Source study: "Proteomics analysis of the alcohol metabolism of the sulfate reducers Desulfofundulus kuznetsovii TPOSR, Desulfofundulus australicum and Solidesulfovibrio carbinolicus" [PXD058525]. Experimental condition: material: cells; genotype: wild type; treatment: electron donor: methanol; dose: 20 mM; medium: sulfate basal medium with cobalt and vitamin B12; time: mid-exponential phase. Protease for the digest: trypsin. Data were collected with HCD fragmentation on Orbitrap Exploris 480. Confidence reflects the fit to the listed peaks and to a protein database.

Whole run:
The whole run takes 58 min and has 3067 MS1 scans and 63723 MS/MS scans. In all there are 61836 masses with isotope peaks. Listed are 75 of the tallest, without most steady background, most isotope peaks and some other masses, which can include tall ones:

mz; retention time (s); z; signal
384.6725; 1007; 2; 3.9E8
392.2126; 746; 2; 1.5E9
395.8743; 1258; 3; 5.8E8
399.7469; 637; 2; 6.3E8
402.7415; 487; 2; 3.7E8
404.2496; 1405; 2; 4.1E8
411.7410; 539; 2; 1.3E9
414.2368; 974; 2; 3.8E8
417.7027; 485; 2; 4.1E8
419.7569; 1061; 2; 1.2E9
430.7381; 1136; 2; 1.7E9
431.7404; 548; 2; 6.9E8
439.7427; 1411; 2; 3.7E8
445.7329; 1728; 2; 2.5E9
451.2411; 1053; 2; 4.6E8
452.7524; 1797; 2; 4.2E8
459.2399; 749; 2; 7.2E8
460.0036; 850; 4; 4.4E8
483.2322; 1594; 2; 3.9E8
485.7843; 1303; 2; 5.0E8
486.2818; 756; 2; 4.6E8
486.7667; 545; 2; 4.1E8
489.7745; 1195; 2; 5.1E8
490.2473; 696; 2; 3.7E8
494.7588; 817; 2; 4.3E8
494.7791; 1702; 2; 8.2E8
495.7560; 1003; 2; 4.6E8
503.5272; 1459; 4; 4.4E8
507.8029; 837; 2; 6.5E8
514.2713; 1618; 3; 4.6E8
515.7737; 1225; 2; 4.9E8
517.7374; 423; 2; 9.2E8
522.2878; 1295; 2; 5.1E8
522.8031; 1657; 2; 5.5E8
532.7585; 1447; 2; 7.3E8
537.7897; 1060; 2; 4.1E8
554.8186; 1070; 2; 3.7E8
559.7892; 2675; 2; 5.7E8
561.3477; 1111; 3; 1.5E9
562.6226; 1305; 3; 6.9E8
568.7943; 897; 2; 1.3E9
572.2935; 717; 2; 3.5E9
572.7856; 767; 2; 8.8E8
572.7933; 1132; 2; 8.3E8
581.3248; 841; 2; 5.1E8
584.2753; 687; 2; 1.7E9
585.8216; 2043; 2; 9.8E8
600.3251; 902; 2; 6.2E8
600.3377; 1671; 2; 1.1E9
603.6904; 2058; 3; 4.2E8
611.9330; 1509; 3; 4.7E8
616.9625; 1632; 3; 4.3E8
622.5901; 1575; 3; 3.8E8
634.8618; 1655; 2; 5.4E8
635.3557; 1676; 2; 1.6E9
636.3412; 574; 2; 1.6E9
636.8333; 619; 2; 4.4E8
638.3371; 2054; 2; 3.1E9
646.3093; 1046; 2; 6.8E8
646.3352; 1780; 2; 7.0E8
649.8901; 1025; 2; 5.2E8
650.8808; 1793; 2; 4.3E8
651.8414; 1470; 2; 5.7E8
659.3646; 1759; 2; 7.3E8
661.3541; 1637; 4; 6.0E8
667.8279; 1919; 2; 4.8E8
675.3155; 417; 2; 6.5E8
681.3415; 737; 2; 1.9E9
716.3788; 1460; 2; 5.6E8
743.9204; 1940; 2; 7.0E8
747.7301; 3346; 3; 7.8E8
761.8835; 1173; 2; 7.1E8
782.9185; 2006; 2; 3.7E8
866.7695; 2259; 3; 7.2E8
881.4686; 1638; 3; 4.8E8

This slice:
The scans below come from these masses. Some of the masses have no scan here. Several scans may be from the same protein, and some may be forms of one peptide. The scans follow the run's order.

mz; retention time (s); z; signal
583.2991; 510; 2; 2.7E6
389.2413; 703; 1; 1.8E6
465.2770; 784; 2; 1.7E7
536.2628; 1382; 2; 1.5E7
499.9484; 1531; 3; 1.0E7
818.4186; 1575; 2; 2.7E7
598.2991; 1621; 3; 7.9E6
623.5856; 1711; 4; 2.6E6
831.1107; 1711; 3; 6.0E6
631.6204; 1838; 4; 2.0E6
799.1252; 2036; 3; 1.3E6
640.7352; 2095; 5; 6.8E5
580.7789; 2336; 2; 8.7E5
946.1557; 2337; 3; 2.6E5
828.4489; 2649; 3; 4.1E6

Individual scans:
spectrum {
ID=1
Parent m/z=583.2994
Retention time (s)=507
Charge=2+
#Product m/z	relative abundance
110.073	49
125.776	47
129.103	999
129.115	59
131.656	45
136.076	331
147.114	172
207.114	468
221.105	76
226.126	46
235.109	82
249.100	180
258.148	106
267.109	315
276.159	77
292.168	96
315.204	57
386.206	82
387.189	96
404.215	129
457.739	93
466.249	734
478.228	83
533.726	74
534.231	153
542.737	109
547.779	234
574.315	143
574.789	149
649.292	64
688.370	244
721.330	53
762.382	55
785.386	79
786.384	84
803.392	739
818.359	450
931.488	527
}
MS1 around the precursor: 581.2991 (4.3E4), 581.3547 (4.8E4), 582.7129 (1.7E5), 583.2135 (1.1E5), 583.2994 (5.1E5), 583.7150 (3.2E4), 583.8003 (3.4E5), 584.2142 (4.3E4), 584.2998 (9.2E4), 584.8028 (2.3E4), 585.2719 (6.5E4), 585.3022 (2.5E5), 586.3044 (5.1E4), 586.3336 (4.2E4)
Best match: AYKDNGIQEK 99%
Matched peaks:
129.103	y_1-H2O
136.076	immonium Y
147.114	y_1
207.114	a_2
235.109	b_2
258.148	y_2-H2O
276.159	y_2
292.168	internal YK
386.206	y_3-H2O
387.189	y_3-NH3
404.215	y_3
457.739	y_8-NH3²⁺
466.249	y_8²⁺
478.228	b_4
547.779	y_9²⁺
574.315	y_5
574.789	p-NH3²⁺
649.292	b_6
688.370	y_6
762.382	b_7
785.386	y_7-H2O
803.392	y_7
931.488	y_8

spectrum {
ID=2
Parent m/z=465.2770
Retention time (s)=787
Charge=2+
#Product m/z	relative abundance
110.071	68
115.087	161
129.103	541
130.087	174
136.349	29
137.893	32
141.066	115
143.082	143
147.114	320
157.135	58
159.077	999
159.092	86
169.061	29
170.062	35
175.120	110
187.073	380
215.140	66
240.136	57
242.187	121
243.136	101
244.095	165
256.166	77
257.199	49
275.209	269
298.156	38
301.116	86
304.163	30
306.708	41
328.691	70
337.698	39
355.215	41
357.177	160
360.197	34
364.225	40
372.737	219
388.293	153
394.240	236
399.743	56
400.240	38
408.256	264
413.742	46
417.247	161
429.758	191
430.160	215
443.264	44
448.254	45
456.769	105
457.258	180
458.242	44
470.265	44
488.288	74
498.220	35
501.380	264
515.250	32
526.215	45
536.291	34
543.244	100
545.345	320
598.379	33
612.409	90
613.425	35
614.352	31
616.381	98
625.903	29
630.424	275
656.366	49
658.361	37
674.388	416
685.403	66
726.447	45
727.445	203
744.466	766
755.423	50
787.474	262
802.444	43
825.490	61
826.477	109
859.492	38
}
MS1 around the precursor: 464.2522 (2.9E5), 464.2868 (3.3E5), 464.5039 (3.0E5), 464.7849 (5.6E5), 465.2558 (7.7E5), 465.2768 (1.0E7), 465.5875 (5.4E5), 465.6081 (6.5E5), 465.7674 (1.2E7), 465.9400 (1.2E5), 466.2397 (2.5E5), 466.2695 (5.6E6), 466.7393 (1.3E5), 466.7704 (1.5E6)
Best match: AALEKLER 99%
Matched peaks:
115.087	a_2
143.082	b_2
175.120	y_1
256.166	b_3
304.163	y_2
328.691	y_5-H2O²⁺
337.698	y_5²⁺
394.240	y_6²⁺
417.247	y_3
429.758	y_7²⁺
456.769	p-NH3²⁺
545.345	y_4
674.388	y_5
755.423	b_7
787.474	y_6
Further peaks fit a co-eluting peptide: DANELLKK (2+), giving y_1 147.114, b_2 187.073, y_2 275.209, b_3 301.116, y_3 388.293, b_4 430.160, y_4 501.380, b_5 543.244, y_5 630.424, y_6 744.466

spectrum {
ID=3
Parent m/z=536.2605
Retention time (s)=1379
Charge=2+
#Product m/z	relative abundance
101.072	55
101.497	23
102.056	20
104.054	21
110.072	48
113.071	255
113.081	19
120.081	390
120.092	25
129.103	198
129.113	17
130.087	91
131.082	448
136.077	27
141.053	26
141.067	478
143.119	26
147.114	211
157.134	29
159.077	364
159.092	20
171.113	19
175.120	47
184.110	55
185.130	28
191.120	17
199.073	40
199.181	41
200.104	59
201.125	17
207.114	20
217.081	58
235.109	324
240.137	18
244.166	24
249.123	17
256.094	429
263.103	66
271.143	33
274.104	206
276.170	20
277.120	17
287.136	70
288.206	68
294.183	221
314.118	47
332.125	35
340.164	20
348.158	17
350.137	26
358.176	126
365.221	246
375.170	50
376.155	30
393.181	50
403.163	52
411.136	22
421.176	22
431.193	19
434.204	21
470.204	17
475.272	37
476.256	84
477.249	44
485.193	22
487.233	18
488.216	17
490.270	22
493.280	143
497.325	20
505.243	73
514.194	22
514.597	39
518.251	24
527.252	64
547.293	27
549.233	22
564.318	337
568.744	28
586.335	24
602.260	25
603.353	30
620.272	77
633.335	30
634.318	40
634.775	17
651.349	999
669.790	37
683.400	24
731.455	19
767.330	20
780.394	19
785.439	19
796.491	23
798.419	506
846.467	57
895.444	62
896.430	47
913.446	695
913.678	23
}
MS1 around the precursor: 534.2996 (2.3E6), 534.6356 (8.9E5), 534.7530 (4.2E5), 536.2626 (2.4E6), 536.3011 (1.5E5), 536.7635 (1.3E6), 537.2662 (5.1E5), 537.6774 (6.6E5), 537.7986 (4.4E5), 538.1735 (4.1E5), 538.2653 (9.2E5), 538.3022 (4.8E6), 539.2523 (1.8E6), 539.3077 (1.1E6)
Best match: GTDFSAQAFK 99%
Matched peaks:
101.072	immonium Q
120.081	immonium F
129.103	y_1-H2O
130.087	y_1-NH3
131.082	a_2
141.067	b_2-H2O
147.114	y_1
159.077	b_2
199.073	internal TD-H2O
200.104	internal AQ
207.114	internal FS-CO
217.081	internal TD
235.109	internal FS
256.094	b_3-H2O
263.103	internal DF
271.143	internal AQA
274.104	b_3
276.170	y_2-H2O
287.136	internal SAQ
294.183	y_2
332.125	internal DFS-H2O
350.137	internal DFS
358.176	internal SAQA
365.221	y_3
393.181	a_4
403.163	b_4-H2O
421.176	b_4
434.204	internal FSAQ
475.272	y_4-H2O
476.256	y_4-NH3
493.280	y_4
527.252	p-H2O²⁺
547.293	y_5-NH3
564.318	y_5
633.335	y_6-H2O
634.318	y_6-NH3
651.349	y_6
798.419	y_7
895.444	y_8-H2O
913.446	y_8

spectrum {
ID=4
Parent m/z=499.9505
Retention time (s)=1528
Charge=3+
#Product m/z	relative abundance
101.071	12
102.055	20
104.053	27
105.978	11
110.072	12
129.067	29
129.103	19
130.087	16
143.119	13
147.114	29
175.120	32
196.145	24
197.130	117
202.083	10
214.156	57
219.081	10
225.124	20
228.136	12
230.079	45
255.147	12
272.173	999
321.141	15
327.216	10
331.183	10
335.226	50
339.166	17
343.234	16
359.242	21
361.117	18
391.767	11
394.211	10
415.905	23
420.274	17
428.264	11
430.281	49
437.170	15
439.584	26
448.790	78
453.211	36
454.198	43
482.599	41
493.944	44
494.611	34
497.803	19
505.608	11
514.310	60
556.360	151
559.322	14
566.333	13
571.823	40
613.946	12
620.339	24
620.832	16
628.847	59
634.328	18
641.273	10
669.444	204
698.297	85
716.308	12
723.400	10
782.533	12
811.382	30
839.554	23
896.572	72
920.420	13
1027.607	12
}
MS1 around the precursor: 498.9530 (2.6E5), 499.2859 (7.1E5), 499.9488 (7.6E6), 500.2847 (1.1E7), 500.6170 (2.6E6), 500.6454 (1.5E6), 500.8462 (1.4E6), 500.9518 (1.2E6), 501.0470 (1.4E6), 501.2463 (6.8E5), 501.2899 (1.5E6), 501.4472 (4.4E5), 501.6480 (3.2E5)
Best match: QINDMGGILGRPVK 99%
Matched peaks:
101.071	a_1
104.053	immonium M
129.103	y_1-H2O
130.087	y_1-NH3
147.114	y_1
197.130	internal PV
202.083	internal ND-CO
214.156	a_2
225.124	b_2-NH3
228.136	internal IN
230.079	internal ND
327.216	internal LGR
335.226	y_6²⁺
339.166	b_3-NH3
343.234	y_3
361.117	internal NDM
391.767	y_7²⁺
420.274	y_8²⁺
448.790	y_9²⁺
453.211	b_4-H2O
454.198	b_4-NH3
493.944	p-H2O³⁺
514.310	y_10²⁺
556.360	y_5
571.823	y_11²⁺
620.339	y_12-NH3²⁺
628.847	y_12²⁺
641.273	b_6-H2O
669.444	y_6
698.297	b_7-H2O
716.308	b_7
782.533	y_7
811.382	b_8-H2O
839.554	y_8
896.572	y_9
1027.607	y_10

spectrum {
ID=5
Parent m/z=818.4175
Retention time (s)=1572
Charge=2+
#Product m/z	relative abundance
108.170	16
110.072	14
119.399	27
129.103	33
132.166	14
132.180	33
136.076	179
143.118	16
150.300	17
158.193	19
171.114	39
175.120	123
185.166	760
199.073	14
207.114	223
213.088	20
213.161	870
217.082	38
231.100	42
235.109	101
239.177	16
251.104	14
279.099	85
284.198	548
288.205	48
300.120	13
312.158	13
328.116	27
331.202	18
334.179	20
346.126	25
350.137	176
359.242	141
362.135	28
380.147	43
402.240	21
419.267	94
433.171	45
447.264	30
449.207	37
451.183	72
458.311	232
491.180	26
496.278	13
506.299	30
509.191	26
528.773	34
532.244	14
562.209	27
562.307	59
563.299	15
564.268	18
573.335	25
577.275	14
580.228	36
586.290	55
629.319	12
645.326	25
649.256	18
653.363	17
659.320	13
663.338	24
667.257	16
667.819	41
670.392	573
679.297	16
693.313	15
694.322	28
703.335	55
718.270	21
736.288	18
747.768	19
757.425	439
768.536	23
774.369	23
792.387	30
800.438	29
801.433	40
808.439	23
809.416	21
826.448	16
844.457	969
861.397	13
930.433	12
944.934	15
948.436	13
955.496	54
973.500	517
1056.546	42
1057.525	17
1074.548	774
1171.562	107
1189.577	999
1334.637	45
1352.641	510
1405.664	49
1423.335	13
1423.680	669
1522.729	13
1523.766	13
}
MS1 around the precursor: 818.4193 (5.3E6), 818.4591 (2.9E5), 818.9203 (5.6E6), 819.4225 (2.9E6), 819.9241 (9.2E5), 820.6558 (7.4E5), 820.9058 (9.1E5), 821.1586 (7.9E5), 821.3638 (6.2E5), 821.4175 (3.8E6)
Best match: LVAYDTESSPDVALR 99%
Matched peaks:
136.076	immonium Y
143.118	internal VA-CO
171.114	internal VA
175.120	y_1
185.166	a_2
199.073	internal DT-H2O
207.114	internal AY-CO
213.088	internal PD
213.161	b_2
217.082	internal DT
231.100	internal TE
235.109	internal AY
251.104	internal YD-CO
279.099	internal YD
284.198	b_3
288.205	y_2
300.120	internal SPD
312.158	internal PDV
328.116	internal DTE-H2O
334.179	internal VAY
346.126	internal DTE
350.137	internal AYD
359.242	y_3
362.135	internal YDT-H2O
380.147	internal YDT
419.267	a_4
447.264	b_4
449.207	internal VAYD
451.183	internal AYDT
458.311	y_4
496.278	internal PDVAL
509.191	internal YDTE
528.773	y_10-H2O²⁺
573.335	y_5
586.290	y_11-H2O²⁺
645.326	b_6-H2O
653.363	y_6-NH3
663.338	b_6
667.819	y_12-H2O²⁺
670.392	y_6
703.335	y_13-H2O²⁺
757.425	y_7
774.369	b_7-H2O
792.387	b_7
809.416	p-H2O²⁺
826.448	y_8-H2O
844.457	y_8
861.397	b_8-H2O
948.436	b_9-H2O
955.496	y_9-H2O
973.500	y_9
1056.546	y_10-H2O
1057.525	y_10-NH3
1074.548	y_10
1171.562	y_11-H2O
1189.577	y_11
1334.637	y_12-H2O
1352.641	y_12
1405.664	y_13-H2O
1423.680	y_13

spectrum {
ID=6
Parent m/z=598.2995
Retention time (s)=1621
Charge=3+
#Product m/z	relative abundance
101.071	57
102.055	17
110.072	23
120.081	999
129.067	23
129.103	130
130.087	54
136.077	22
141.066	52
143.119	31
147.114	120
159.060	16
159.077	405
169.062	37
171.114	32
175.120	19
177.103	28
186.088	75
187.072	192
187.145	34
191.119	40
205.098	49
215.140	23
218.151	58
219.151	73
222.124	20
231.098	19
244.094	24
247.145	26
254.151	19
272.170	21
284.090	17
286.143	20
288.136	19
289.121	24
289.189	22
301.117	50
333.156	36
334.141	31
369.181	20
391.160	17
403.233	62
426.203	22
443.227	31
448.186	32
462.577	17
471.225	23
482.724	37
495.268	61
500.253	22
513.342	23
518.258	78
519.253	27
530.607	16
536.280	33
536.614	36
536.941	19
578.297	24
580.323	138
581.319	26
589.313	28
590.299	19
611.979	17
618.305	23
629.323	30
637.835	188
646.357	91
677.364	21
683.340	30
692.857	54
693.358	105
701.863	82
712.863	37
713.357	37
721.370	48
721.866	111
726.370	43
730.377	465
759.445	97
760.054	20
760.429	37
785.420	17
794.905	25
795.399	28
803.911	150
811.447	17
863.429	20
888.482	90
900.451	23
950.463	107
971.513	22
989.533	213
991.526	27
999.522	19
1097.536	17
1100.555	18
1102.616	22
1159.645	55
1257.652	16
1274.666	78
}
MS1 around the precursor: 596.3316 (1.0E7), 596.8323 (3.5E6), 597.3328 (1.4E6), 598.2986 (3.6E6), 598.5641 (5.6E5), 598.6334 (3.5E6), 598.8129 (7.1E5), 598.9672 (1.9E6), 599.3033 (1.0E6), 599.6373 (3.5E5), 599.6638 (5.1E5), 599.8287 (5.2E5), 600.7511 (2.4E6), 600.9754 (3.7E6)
Best match: DAFGQDGLTELKDNAAK 99%
Matched peaks:
101.071	immonium Q
102.055	immonium E
120.081	immonium F
129.103	y_1-H2O
130.087	y_1-NH3
143.119	internal GL-CO
147.114	y_1
159.077	a_2
169.062	b_2-H2O
171.114	internal GL
177.103	internal FG-CO
186.088	internal GQ
187.072	b_2
187.145	internal LT-CO
205.098	internal FG
215.140	internal LT
218.151	y_2
231.098	internal TE
244.094	internal QD
286.143	internal DGL
289.189	y_3
301.117	internal GQD
333.156	internal FGQ
334.141	b_3
391.160	b_4
403.233	y_4
448.186	internal FGQD
495.268	y_9²⁺
500.253	y_5-H2O
518.258	y_5
536.280	y_15³⁺
536.614	y_15³⁺ isotope
580.323	y_11²⁺
629.323	y_6-NH3
637.835	y_12²⁺
646.357	y_6
692.857	y_13-H2O²⁺
693.358	y_13-NH3²⁺
701.863	y_13²⁺
721.370	y_14-H2O²⁺
721.866	y_14-NH3²⁺
730.377	y_14²⁺
759.445	y_7
794.905	y_15-H2O²⁺
795.399	y_15-NH3²⁺
803.911	y_15²⁺
888.482	y_8
971.513	y_9-H2O
989.533	y_9
1102.616	y_10
1159.645	y_11
1257.652	y_12-NH3
1274.666	y_12
Further peaks fit a co-eluting peptide: VFSGEVSWTGK (2+), giving b_2 247.145, y_5 578.297, y_6 677.364, y_8 863.429, y_9 950.463, y_10 1097.536

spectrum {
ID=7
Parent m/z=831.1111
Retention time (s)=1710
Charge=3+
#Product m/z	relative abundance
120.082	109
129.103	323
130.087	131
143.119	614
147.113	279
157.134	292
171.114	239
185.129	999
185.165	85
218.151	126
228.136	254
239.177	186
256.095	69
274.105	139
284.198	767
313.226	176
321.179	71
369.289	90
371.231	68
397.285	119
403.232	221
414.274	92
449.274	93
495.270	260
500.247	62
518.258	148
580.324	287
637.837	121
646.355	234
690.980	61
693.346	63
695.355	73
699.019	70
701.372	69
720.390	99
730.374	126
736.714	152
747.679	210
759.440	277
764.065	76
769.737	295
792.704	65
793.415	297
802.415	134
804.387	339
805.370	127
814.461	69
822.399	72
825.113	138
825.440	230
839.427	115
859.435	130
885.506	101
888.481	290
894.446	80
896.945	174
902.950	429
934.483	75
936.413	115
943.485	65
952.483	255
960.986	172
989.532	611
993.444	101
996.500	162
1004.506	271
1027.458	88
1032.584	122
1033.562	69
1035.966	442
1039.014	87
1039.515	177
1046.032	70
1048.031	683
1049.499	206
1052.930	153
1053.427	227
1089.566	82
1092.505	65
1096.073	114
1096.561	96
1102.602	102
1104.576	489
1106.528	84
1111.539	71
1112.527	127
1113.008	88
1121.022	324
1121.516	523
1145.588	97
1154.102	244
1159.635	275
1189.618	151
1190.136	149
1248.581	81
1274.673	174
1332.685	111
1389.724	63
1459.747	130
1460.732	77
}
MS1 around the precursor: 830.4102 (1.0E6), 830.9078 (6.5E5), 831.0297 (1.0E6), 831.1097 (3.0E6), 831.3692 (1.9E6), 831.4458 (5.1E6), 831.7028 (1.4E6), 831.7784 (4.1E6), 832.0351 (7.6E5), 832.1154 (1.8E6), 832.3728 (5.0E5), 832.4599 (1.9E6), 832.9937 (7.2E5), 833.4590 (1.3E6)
Compared with scan 6, the neutral mass is about 698.43 Da heavier. The peaks in common include that scan's y_9, y_9²⁺, y_10, y_11, y_11²⁺, y_12, y_12²⁺ and y_14²⁺. Shifted by that mass: scan 6's b_2 to 885.506 (b_9 here), b_3 to 1032.584 (b_10 here).
Best match: IAVLSSKDAFGQDGLTELKDNAAK 99%
Matched peaks:
120.082	immonium F
129.103	y_1-H2O
130.087	y_1-NH3
143.119	internal AV-CO
147.113	y_1
157.134	a_2
171.114	internal AV
185.129	b_2
218.151	y_2
284.198	b_3
369.289	a_4
371.231	internal ELK
397.285	b_4
403.232	y_4
495.270	y_9²⁺
500.247	y_5-H2O
518.258	y_5
580.324	y_11²⁺
637.837	y_12²⁺
646.355	y_6
693.346	y_13-NH3²⁺
695.355	b_14²⁺
730.374	y_14²⁺
736.714	y_21³⁺
759.440	y_7
769.737	y_22³⁺
793.415	b_16-H2O²⁺
802.415	b_16²⁺
814.461	b_8
825.113	p-H2O³⁺
825.440	p-NH3³⁺
839.427	y_16²⁺
885.506	b_9
888.481	y_8
896.945	y_17²⁺
952.483	y_18-NH3²⁺
960.986	y_18²⁺
989.532	y_9
1004.506	y_19²⁺
1032.584	b_10
1039.014	y_20-H2O²⁺
1039.515	y_20-NH3²⁺
1048.031	y_20²⁺
1102.602	y_10
1104.576	y_21²⁺
1145.588	y_22-NH3²⁺
1154.102	y_22²⁺
1159.635	y_11
1189.618	y_23²⁺
1274.673	y_12
1332.685	b_13
1459.747	y_14

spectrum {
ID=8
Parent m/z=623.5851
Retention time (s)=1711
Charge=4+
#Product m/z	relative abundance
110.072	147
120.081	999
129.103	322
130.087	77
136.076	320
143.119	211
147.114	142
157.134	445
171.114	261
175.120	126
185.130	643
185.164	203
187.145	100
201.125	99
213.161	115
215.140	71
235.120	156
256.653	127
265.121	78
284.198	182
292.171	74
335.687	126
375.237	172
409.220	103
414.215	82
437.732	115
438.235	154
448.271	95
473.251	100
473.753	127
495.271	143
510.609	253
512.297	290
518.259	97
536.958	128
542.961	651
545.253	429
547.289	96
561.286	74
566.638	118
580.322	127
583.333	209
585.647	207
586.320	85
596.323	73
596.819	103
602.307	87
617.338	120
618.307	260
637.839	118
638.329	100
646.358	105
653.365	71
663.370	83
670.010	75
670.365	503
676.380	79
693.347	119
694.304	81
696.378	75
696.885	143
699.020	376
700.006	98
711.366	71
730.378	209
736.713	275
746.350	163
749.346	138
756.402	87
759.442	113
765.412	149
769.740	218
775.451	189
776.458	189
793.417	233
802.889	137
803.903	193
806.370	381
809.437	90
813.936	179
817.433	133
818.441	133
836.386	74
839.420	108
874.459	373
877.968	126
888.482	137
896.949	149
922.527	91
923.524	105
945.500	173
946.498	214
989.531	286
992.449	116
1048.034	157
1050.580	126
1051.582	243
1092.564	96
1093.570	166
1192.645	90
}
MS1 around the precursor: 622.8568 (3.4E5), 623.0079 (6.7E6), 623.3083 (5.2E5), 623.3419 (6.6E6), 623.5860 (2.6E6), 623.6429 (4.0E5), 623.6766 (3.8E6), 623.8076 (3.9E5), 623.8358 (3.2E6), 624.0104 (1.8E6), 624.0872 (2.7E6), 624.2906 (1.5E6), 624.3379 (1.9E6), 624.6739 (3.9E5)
The same neutral mass as scan 7, in a different charge state and at about the same time. Shared peaks include that scan's y_11²⁺, y_12²⁺, y_14²⁺, y_16²⁺, y_17²⁺, y_20²⁺, y_21³⁺ and y_22³⁺.
Best match: IAVLSSKDAFGQDGLTELKDNAAK 99%
Matched peaks:
120.081	immonium F
129.103	y_1-H2O
130.087	y_1-NH3
147.114	y_1
157.134	a_2
185.130	b_2
201.125	y_2-NH3
284.198	b_3
495.271	y_9²⁺
518.259	y_5
580.322	y_11²⁺
637.839	y_12²⁺
646.358	y_6
670.010	y_19³⁺
693.347	y_13-NH3²⁺
699.020	y_20³⁺
730.378	y_14²⁺
736.713	y_21³⁺
759.442	y_7
769.740	y_22³⁺
793.417	y_23³⁺
803.903	y_15²⁺
839.420	y_16²⁺
888.482	y_8
896.949	y_17²⁺
989.531	y_9
1048.034	y_20²⁺
1093.570	b_21-NH3²⁺
Further peaks fit a co-eluting peptide: IGAPHSIVFAGFSAHSLR (3+), giving b_2 171.114, y_1 175.120, y_3 375.237, y_4 512.297, y_5 583.333, y_6 670.365, b_7 676.380, b_8 775.451, y_7 817.433, y_8 874.459, b_9 922.527, y_9 945.500, b_11 1050.580, y_10 1092.564

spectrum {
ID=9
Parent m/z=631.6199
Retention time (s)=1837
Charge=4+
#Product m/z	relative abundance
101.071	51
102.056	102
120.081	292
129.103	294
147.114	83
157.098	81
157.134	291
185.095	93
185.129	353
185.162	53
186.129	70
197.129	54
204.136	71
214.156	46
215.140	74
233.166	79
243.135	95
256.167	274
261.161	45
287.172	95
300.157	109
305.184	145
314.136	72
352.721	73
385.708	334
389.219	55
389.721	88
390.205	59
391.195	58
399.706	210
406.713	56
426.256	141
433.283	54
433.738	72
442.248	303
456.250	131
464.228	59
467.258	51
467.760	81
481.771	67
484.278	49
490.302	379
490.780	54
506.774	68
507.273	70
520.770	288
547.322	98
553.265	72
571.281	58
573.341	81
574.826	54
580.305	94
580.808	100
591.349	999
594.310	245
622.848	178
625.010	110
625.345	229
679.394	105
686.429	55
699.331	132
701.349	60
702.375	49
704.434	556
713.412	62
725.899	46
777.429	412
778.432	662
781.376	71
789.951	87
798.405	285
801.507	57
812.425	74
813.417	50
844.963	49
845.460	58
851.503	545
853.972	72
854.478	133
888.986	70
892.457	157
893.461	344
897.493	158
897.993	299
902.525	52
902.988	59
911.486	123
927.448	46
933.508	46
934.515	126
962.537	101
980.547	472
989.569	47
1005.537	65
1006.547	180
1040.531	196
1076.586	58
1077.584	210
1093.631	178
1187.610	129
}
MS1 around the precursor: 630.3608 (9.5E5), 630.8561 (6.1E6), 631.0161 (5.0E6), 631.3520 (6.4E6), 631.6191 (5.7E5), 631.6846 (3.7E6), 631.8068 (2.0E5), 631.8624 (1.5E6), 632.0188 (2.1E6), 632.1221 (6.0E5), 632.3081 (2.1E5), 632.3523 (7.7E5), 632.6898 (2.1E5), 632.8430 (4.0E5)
Best match: QLVEGDKVLAIIGPTSTGEGLAVKK 90%
Matched peaks:
101.071	a_1
102.056	immonium E
129.103	y_1-H2O
147.114	y_1
214.156	a_2
385.708	b_7²⁺
622.848	y_13²⁺
679.394	y_14²⁺
902.525	y_9
989.569	y_10
Further peaks fit a co-eluting peptide: PSEKEQVLEFLTGKTGK (3+), giving b_2 185.095, y_2 204.136, y_3 305.184, b_3 314.136, y_5 490.302, y_6 591.349, b_6 699.331, y_7 704.434, b_7 798.405, y_8 851.503, b_8 911.486, y_9 980.547, b_9 1040.531, y_10 1093.631

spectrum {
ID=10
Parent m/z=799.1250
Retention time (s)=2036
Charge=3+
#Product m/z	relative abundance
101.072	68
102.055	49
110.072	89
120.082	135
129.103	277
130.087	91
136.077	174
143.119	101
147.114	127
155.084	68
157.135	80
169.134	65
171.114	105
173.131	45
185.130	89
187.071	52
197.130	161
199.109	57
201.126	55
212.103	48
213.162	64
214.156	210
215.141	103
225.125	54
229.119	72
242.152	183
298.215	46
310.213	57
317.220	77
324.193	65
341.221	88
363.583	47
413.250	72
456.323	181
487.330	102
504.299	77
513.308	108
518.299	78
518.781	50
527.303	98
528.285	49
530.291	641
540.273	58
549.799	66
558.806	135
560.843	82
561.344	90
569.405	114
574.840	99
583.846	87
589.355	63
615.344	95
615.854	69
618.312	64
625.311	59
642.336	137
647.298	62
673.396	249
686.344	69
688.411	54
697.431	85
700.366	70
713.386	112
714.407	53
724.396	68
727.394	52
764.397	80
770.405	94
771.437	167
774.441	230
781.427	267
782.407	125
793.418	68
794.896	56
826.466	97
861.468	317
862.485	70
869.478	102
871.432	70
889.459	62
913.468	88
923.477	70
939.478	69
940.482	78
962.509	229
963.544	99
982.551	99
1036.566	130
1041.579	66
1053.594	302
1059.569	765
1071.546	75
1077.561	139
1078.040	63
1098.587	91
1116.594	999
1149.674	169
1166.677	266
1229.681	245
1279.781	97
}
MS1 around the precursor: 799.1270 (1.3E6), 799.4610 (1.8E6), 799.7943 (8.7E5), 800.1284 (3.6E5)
Relative to scan 9, this peptide measures about 128.10 Da lighter. Recurring here: that scan's y_1. Shifted by that mass, divided by the ion's charge: that scan's y_9 to 774.441 (y_8 here), y_10 to 861.468 (y_9 here), y_13²⁺ to 558.806 (y_12²⁺ here), y_14²⁺ to 615.344 (y_13²⁺ here).
Best match: QLVEGDKVLAIIGPTSTGEGLAVK 99%
Matched peaks:
101.072	a_1
102.055	immonium E
129.103	y_1-H2O
130.087	y_1-NH3
143.119	internal IG-CO
147.114	y_1
155.084	internal GP
157.135	internal LA-CO
171.114	internal IG
185.130	internal LA
187.071	internal EG
199.109	internal PT
201.126	internal VE-CO
213.162	internal LV
214.156	a_2
225.125	b_2-NH3
229.119	internal VE
242.152	b_2
298.215	internal LAI
317.220	y_3
324.193	b_3-NH3
341.221	b_3
487.330	y_5
518.299	b_10-H2O²⁺
518.781	b_10-NH3²⁺
527.303	b_10²⁺
530.291	y_11²⁺
549.799	y_12-H2O²⁺
558.806	y_12²⁺
574.840	b_11-H2O²⁺
583.846	b_11²⁺
615.344	y_13²⁺
673.396	y_7
770.405	b_7
774.441	y_8
861.468	y_9
869.478	b_8
962.509	y_10
963.544	y_20²⁺
982.551	b_9
1036.566	b_10-NH3
1041.579	y_11-H2O
1053.594	b_10
1059.569	y_11
1098.587	y_12-H2O
1116.594	y_12
1149.674	b_11-NH3
1166.677	b_11
1229.681	y_13
1279.781	b_12

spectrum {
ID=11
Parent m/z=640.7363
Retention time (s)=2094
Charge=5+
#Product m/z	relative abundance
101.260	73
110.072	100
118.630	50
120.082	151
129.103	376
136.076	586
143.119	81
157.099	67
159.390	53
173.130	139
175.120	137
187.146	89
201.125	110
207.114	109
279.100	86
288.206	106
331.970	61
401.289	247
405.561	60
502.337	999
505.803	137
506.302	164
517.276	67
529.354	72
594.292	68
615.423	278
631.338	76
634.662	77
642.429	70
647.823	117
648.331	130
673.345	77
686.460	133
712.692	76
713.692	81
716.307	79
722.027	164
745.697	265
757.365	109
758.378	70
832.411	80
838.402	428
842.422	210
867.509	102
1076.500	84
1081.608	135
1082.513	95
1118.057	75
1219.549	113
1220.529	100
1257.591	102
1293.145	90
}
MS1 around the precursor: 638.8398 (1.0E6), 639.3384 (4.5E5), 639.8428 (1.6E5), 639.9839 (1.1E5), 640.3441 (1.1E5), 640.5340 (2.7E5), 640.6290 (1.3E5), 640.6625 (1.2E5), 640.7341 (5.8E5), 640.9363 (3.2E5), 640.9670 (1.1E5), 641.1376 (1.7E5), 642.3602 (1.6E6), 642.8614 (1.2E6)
Best match: AYKDNGIQEKFPLNTHSGYAYDALTLLR at M+1 75%; else AYKDN[Deamidated]GIQEKFPLNTHSGYAYDALTLLR 10%
A deamidated peptide is hard to tell from a heavier isotope of the unmodified one.
Matched peaks, assuming the first:
110.072	immonium H
120.082	immonium F
136.076	immonium Y
175.120	y_1
207.114	a_2
279.100	internal YD
288.206	y_2
401.289	y_3
502.337	y_4
615.423	y_5
647.823	b_11²⁺
686.460	y_6
722.027	b_19³⁺
745.697	b_20³⁺
838.402	b_22³⁺
1082.513	b_19²⁺
1118.057	b_20²⁺

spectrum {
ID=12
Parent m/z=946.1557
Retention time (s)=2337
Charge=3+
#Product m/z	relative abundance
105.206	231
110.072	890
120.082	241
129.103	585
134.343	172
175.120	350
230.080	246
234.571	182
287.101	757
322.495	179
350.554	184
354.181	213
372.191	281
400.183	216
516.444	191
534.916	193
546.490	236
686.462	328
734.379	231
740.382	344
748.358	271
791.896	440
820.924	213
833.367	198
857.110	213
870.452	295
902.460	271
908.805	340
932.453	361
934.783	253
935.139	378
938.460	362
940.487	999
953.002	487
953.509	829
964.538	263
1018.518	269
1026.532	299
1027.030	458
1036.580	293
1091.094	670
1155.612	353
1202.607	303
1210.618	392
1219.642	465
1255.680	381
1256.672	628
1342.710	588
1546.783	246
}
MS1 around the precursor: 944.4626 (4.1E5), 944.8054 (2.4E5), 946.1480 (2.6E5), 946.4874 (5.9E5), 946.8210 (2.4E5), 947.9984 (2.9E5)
Best match: DNGIQEKFPLNTHSGYAYDALTLLR 90%
Matched peaks:
110.072	immonium H
120.082	immonium F
175.120	y_1
230.080	b_2
287.101	b_3
372.191	a_4
400.183	b_4
686.462	y_6
740.382	y_13²⁺
932.453	b_8
940.487	p-NH3³⁺
953.002	y_17²⁺
953.509	y_17²⁺ isotope
964.538	y_8
1026.532	y_18²⁺
1027.030	y_18²⁺ isotope
1210.618	y_21-NH3²⁺
1255.680	y_11
1342.710	y_12

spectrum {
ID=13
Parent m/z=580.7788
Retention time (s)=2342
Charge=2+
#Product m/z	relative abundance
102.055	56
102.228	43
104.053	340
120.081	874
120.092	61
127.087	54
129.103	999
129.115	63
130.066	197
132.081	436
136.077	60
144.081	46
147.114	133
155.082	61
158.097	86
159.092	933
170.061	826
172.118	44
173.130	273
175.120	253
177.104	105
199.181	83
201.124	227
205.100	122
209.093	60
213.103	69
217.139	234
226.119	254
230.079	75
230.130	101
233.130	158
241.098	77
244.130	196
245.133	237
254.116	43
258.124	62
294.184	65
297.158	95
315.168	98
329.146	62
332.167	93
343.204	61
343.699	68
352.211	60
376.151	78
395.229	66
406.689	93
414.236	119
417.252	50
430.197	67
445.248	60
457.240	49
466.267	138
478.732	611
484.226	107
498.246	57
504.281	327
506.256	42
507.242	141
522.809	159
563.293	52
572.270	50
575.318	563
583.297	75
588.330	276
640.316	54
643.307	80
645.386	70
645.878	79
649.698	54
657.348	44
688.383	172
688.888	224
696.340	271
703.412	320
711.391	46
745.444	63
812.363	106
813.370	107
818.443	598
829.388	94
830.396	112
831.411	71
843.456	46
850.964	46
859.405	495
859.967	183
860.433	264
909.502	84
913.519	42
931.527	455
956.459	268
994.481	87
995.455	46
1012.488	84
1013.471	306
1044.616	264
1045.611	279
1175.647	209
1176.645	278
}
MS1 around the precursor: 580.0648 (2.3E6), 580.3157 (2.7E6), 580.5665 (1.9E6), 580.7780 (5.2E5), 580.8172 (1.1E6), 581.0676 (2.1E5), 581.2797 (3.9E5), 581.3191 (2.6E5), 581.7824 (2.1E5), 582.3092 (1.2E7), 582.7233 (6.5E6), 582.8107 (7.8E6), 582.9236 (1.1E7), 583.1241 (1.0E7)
Best match: FGPYDWTFK 99%
Matched peaks:
120.081	immonium F
129.103	y_1-H2O
136.077	immonium Y
147.114	y_1
159.092	immonium W
177.104	a_2
205.100	b_2
294.184	y_2
376.151	internal PYD
395.229	y_3
430.197	y_6²⁺
478.732	y_7²⁺
498.246	y_8-H2O²⁺
507.242	y_8²⁺
563.293	y_4-H2O
572.270	p-NH3²⁺
696.340	y_5
859.405	y_6
956.459	y_7
995.455	y_8-H2O
1013.471	y_8
Further peaks fit a co-eluting peptide: WADKVGGDISIMLLDKASLER (4+), giving y_1 175.120, b_2 258.124, y_4 504.281, y_5 575.318, y_6 703.412, y_7 818.443, b_8 829.388, y_8 931.527, y_9 1044.616, y_10 1175.647

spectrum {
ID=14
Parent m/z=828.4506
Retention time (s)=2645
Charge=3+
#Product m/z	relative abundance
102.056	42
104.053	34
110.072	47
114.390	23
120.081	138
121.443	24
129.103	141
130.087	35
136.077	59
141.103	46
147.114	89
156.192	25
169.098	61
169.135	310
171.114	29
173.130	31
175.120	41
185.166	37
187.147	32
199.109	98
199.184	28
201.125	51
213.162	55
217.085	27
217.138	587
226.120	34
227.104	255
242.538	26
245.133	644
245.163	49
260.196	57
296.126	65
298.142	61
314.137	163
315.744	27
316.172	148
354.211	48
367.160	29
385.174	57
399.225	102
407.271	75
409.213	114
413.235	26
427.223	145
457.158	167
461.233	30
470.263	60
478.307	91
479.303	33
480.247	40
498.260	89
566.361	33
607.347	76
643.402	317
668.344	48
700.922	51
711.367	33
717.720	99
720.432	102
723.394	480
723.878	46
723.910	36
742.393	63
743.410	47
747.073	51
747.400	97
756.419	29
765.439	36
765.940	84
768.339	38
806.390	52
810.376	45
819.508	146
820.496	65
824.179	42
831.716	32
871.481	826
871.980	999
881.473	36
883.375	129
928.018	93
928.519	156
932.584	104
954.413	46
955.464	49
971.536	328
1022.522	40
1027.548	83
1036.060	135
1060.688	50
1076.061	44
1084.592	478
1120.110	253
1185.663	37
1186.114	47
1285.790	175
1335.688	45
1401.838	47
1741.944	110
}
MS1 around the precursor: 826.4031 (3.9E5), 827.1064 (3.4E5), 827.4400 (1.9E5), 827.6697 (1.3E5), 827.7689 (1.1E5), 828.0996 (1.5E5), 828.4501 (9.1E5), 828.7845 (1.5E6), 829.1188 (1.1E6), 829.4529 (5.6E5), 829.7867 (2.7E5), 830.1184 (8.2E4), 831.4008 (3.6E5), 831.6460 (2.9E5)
Best match: LMAPESLPDEDPQKIVIEAFIK 99%
Matched peaks:
102.056	immonium E
104.053	immonium M
120.081	immonium F
129.103	y_1-H2O
130.087	y_1-NH3
141.103	internal AP-CO
147.114	y_1
169.098	internal AP
173.130	internal SL-CO
185.166	internal IV-CO
199.109	internal PE-CO
201.125	internal SL
213.162	internal IV
217.085	internal ES
217.138	a_2
226.120	internal PQ
227.104	internal PE
245.133	b_2
260.196	y_2
296.126	internal PES-H2O
298.142	internal APE
314.137	internal PES
316.172	b_3
385.174	internal APES
407.271	y_3
427.223	internal PESL
457.158	internal PDED
478.307	y_4
607.347	y_5
643.402	y_11²⁺
700.922	y_12²⁺
720.432	y_6
723.394	y_19³⁺
742.393	b_7
747.073	y_20³⁺
756.419	y_13-H2O²⁺
765.439	y_13²⁺
819.508	y_7
871.481	y_15²⁺
871.980	y_15²⁺ isotope
928.018	y_16²⁺
928.519	y_16²⁺ isotope
932.584	y_8
971.536	y_17²⁺
1027.548	y_18-NH3²⁺
1036.060	y_18²⁺
1060.688	y_9
1076.061	y_19-NH3²⁺
1084.592	y_19²⁺
1120.110	y_20²⁺
1285.790	y_11
1741.944	y_15

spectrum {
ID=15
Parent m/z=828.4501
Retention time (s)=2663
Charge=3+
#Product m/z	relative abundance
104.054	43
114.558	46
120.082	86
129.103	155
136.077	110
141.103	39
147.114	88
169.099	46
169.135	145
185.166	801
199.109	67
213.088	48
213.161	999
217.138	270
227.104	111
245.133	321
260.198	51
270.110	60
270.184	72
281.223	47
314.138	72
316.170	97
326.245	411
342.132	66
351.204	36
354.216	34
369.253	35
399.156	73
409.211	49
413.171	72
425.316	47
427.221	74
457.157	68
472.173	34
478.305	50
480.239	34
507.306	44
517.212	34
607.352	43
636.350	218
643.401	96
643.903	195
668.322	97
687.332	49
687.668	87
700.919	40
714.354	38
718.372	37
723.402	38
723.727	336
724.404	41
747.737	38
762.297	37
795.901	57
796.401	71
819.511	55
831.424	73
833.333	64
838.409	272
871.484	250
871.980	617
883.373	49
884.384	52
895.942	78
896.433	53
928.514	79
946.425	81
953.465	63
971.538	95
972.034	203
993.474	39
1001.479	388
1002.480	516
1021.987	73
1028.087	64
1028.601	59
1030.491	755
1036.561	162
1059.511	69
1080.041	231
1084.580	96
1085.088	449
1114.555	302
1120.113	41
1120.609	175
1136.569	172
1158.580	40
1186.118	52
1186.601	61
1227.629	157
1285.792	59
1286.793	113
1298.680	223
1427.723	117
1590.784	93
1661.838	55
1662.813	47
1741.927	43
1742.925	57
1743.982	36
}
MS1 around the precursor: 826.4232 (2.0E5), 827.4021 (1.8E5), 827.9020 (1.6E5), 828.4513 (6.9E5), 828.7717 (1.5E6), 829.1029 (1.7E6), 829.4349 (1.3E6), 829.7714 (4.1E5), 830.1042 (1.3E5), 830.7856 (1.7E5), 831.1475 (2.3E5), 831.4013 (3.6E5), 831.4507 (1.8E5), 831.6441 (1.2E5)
Same precursor as scan 14 and at about the same time. Shared peaks include that scan's y_11, y_11²⁺, y_12²⁺, y_15, y_15²⁺, y_17²⁺, y_19²⁺ and y_20²⁺.
Best match: LMAPESLPDEDPQKIVIEAFIK 90%
Matched peaks:
104.054	immonium M
120.082	immonium F
129.103	y_1-H2O
147.114	y_1
217.138	a_2
245.133	b_2
260.198	y_2
316.170	b_3
478.305	y_4
607.352	y_5
643.401	y_11²⁺
700.919	y_12²⁺
819.511	y_7
871.484	y_15²⁺
971.538	y_17²⁺
972.034	y_17²⁺ isotope
1084.580	y_19²⁺
1120.113	y_20²⁺
1285.792	y_11
1741.927	y_15
1742.925	y_15 isotope
Further peaks fit a co-eluting peptide: IVLVGPDEAYEALLYSDERFGK (3+), giving b_2 213.161, b_3 326.245, y_3 351.204, b_4 425.316, y_4 507.306, y_5 636.350, y_7 838.409, y_8 1001.479, y_9 1114.555, b_11 1186.601, y_11 1298.680, y_12 1427.723, y_13 1590.784

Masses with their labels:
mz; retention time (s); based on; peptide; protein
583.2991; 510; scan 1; AYKDNGIQEK; ABC transporter substrate-binding protein (A0A4P6HHN4)
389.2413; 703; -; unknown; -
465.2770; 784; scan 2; AALEKLER; ABC transporter substrate-binding protein (A0A4P6HHN4)
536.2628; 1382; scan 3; GTDFSAQAFK; ABC transporter substrate-binding protein (A0A4P6HHN4)
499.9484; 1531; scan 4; QINDMGGILGRPVK; ABC transporter substrate-binding protein (A0A4P6HHN4)
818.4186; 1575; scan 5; LVAYDTESSPDVALR; ABC transporter substrate-binding protein (A0A4P6HHN4)
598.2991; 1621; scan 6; DAFGQDGLTELKDNAAK; ABC transporter substrate-binding protein (A0A4P6HHN4)
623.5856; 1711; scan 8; IAVLSSKDAFGQDGLTELKDNAAK; ABC transporter substrate-binding protein (A0A4P6HHN4)
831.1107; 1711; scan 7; IAVLSSKDAFGQDGLTELKDNAAK; ABC transporter substrate-binding protein (A0A4P6HHN4)
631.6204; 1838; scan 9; QLVEGDKVLAIIGPTSTGEGLAVKK; ABC transporter substrate-binding protein (A0A4P6HHN4)
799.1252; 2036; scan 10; QLVEGDKVLAIIGPTSTGEGLAVK; ABC transporter substrate-binding protein (A0A4P6HHN4)
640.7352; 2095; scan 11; AYKDNGIQEKFPLNTHSGYAYDALTLLR at M+1 (uncertain); ABC transporter substrate-binding protein (A0A4P6HHN4)
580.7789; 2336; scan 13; FGPYDWTFK; ABC transporter substrate-binding protein (A0A4P6HHN4)
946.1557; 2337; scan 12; DNGIQEKFPLNTHSGYAYDALTLLR; ABC transporter substrate-binding protein (A0A4P6HHN4)
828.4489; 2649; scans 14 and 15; LMAPESLPDEDPQKIVIEAFIK; ABC transporter substrate-binding protein (A0A4P6HHN4)

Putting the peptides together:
- Scans 1, 2, 3, 4, 5, 6, 7, 8, 9, 10, 11, 12, 13, 14 and 15: 13 peptides of ABC transporter substrate-binding protein (C3Y92_03120, A0A4P6HHN4, Solidesulfovibrio carbinolicus). These scans cover residues 57-85, 89-113, 137-145, 169-192, 207-216, 280-329 and 345-352 of its 389 residues.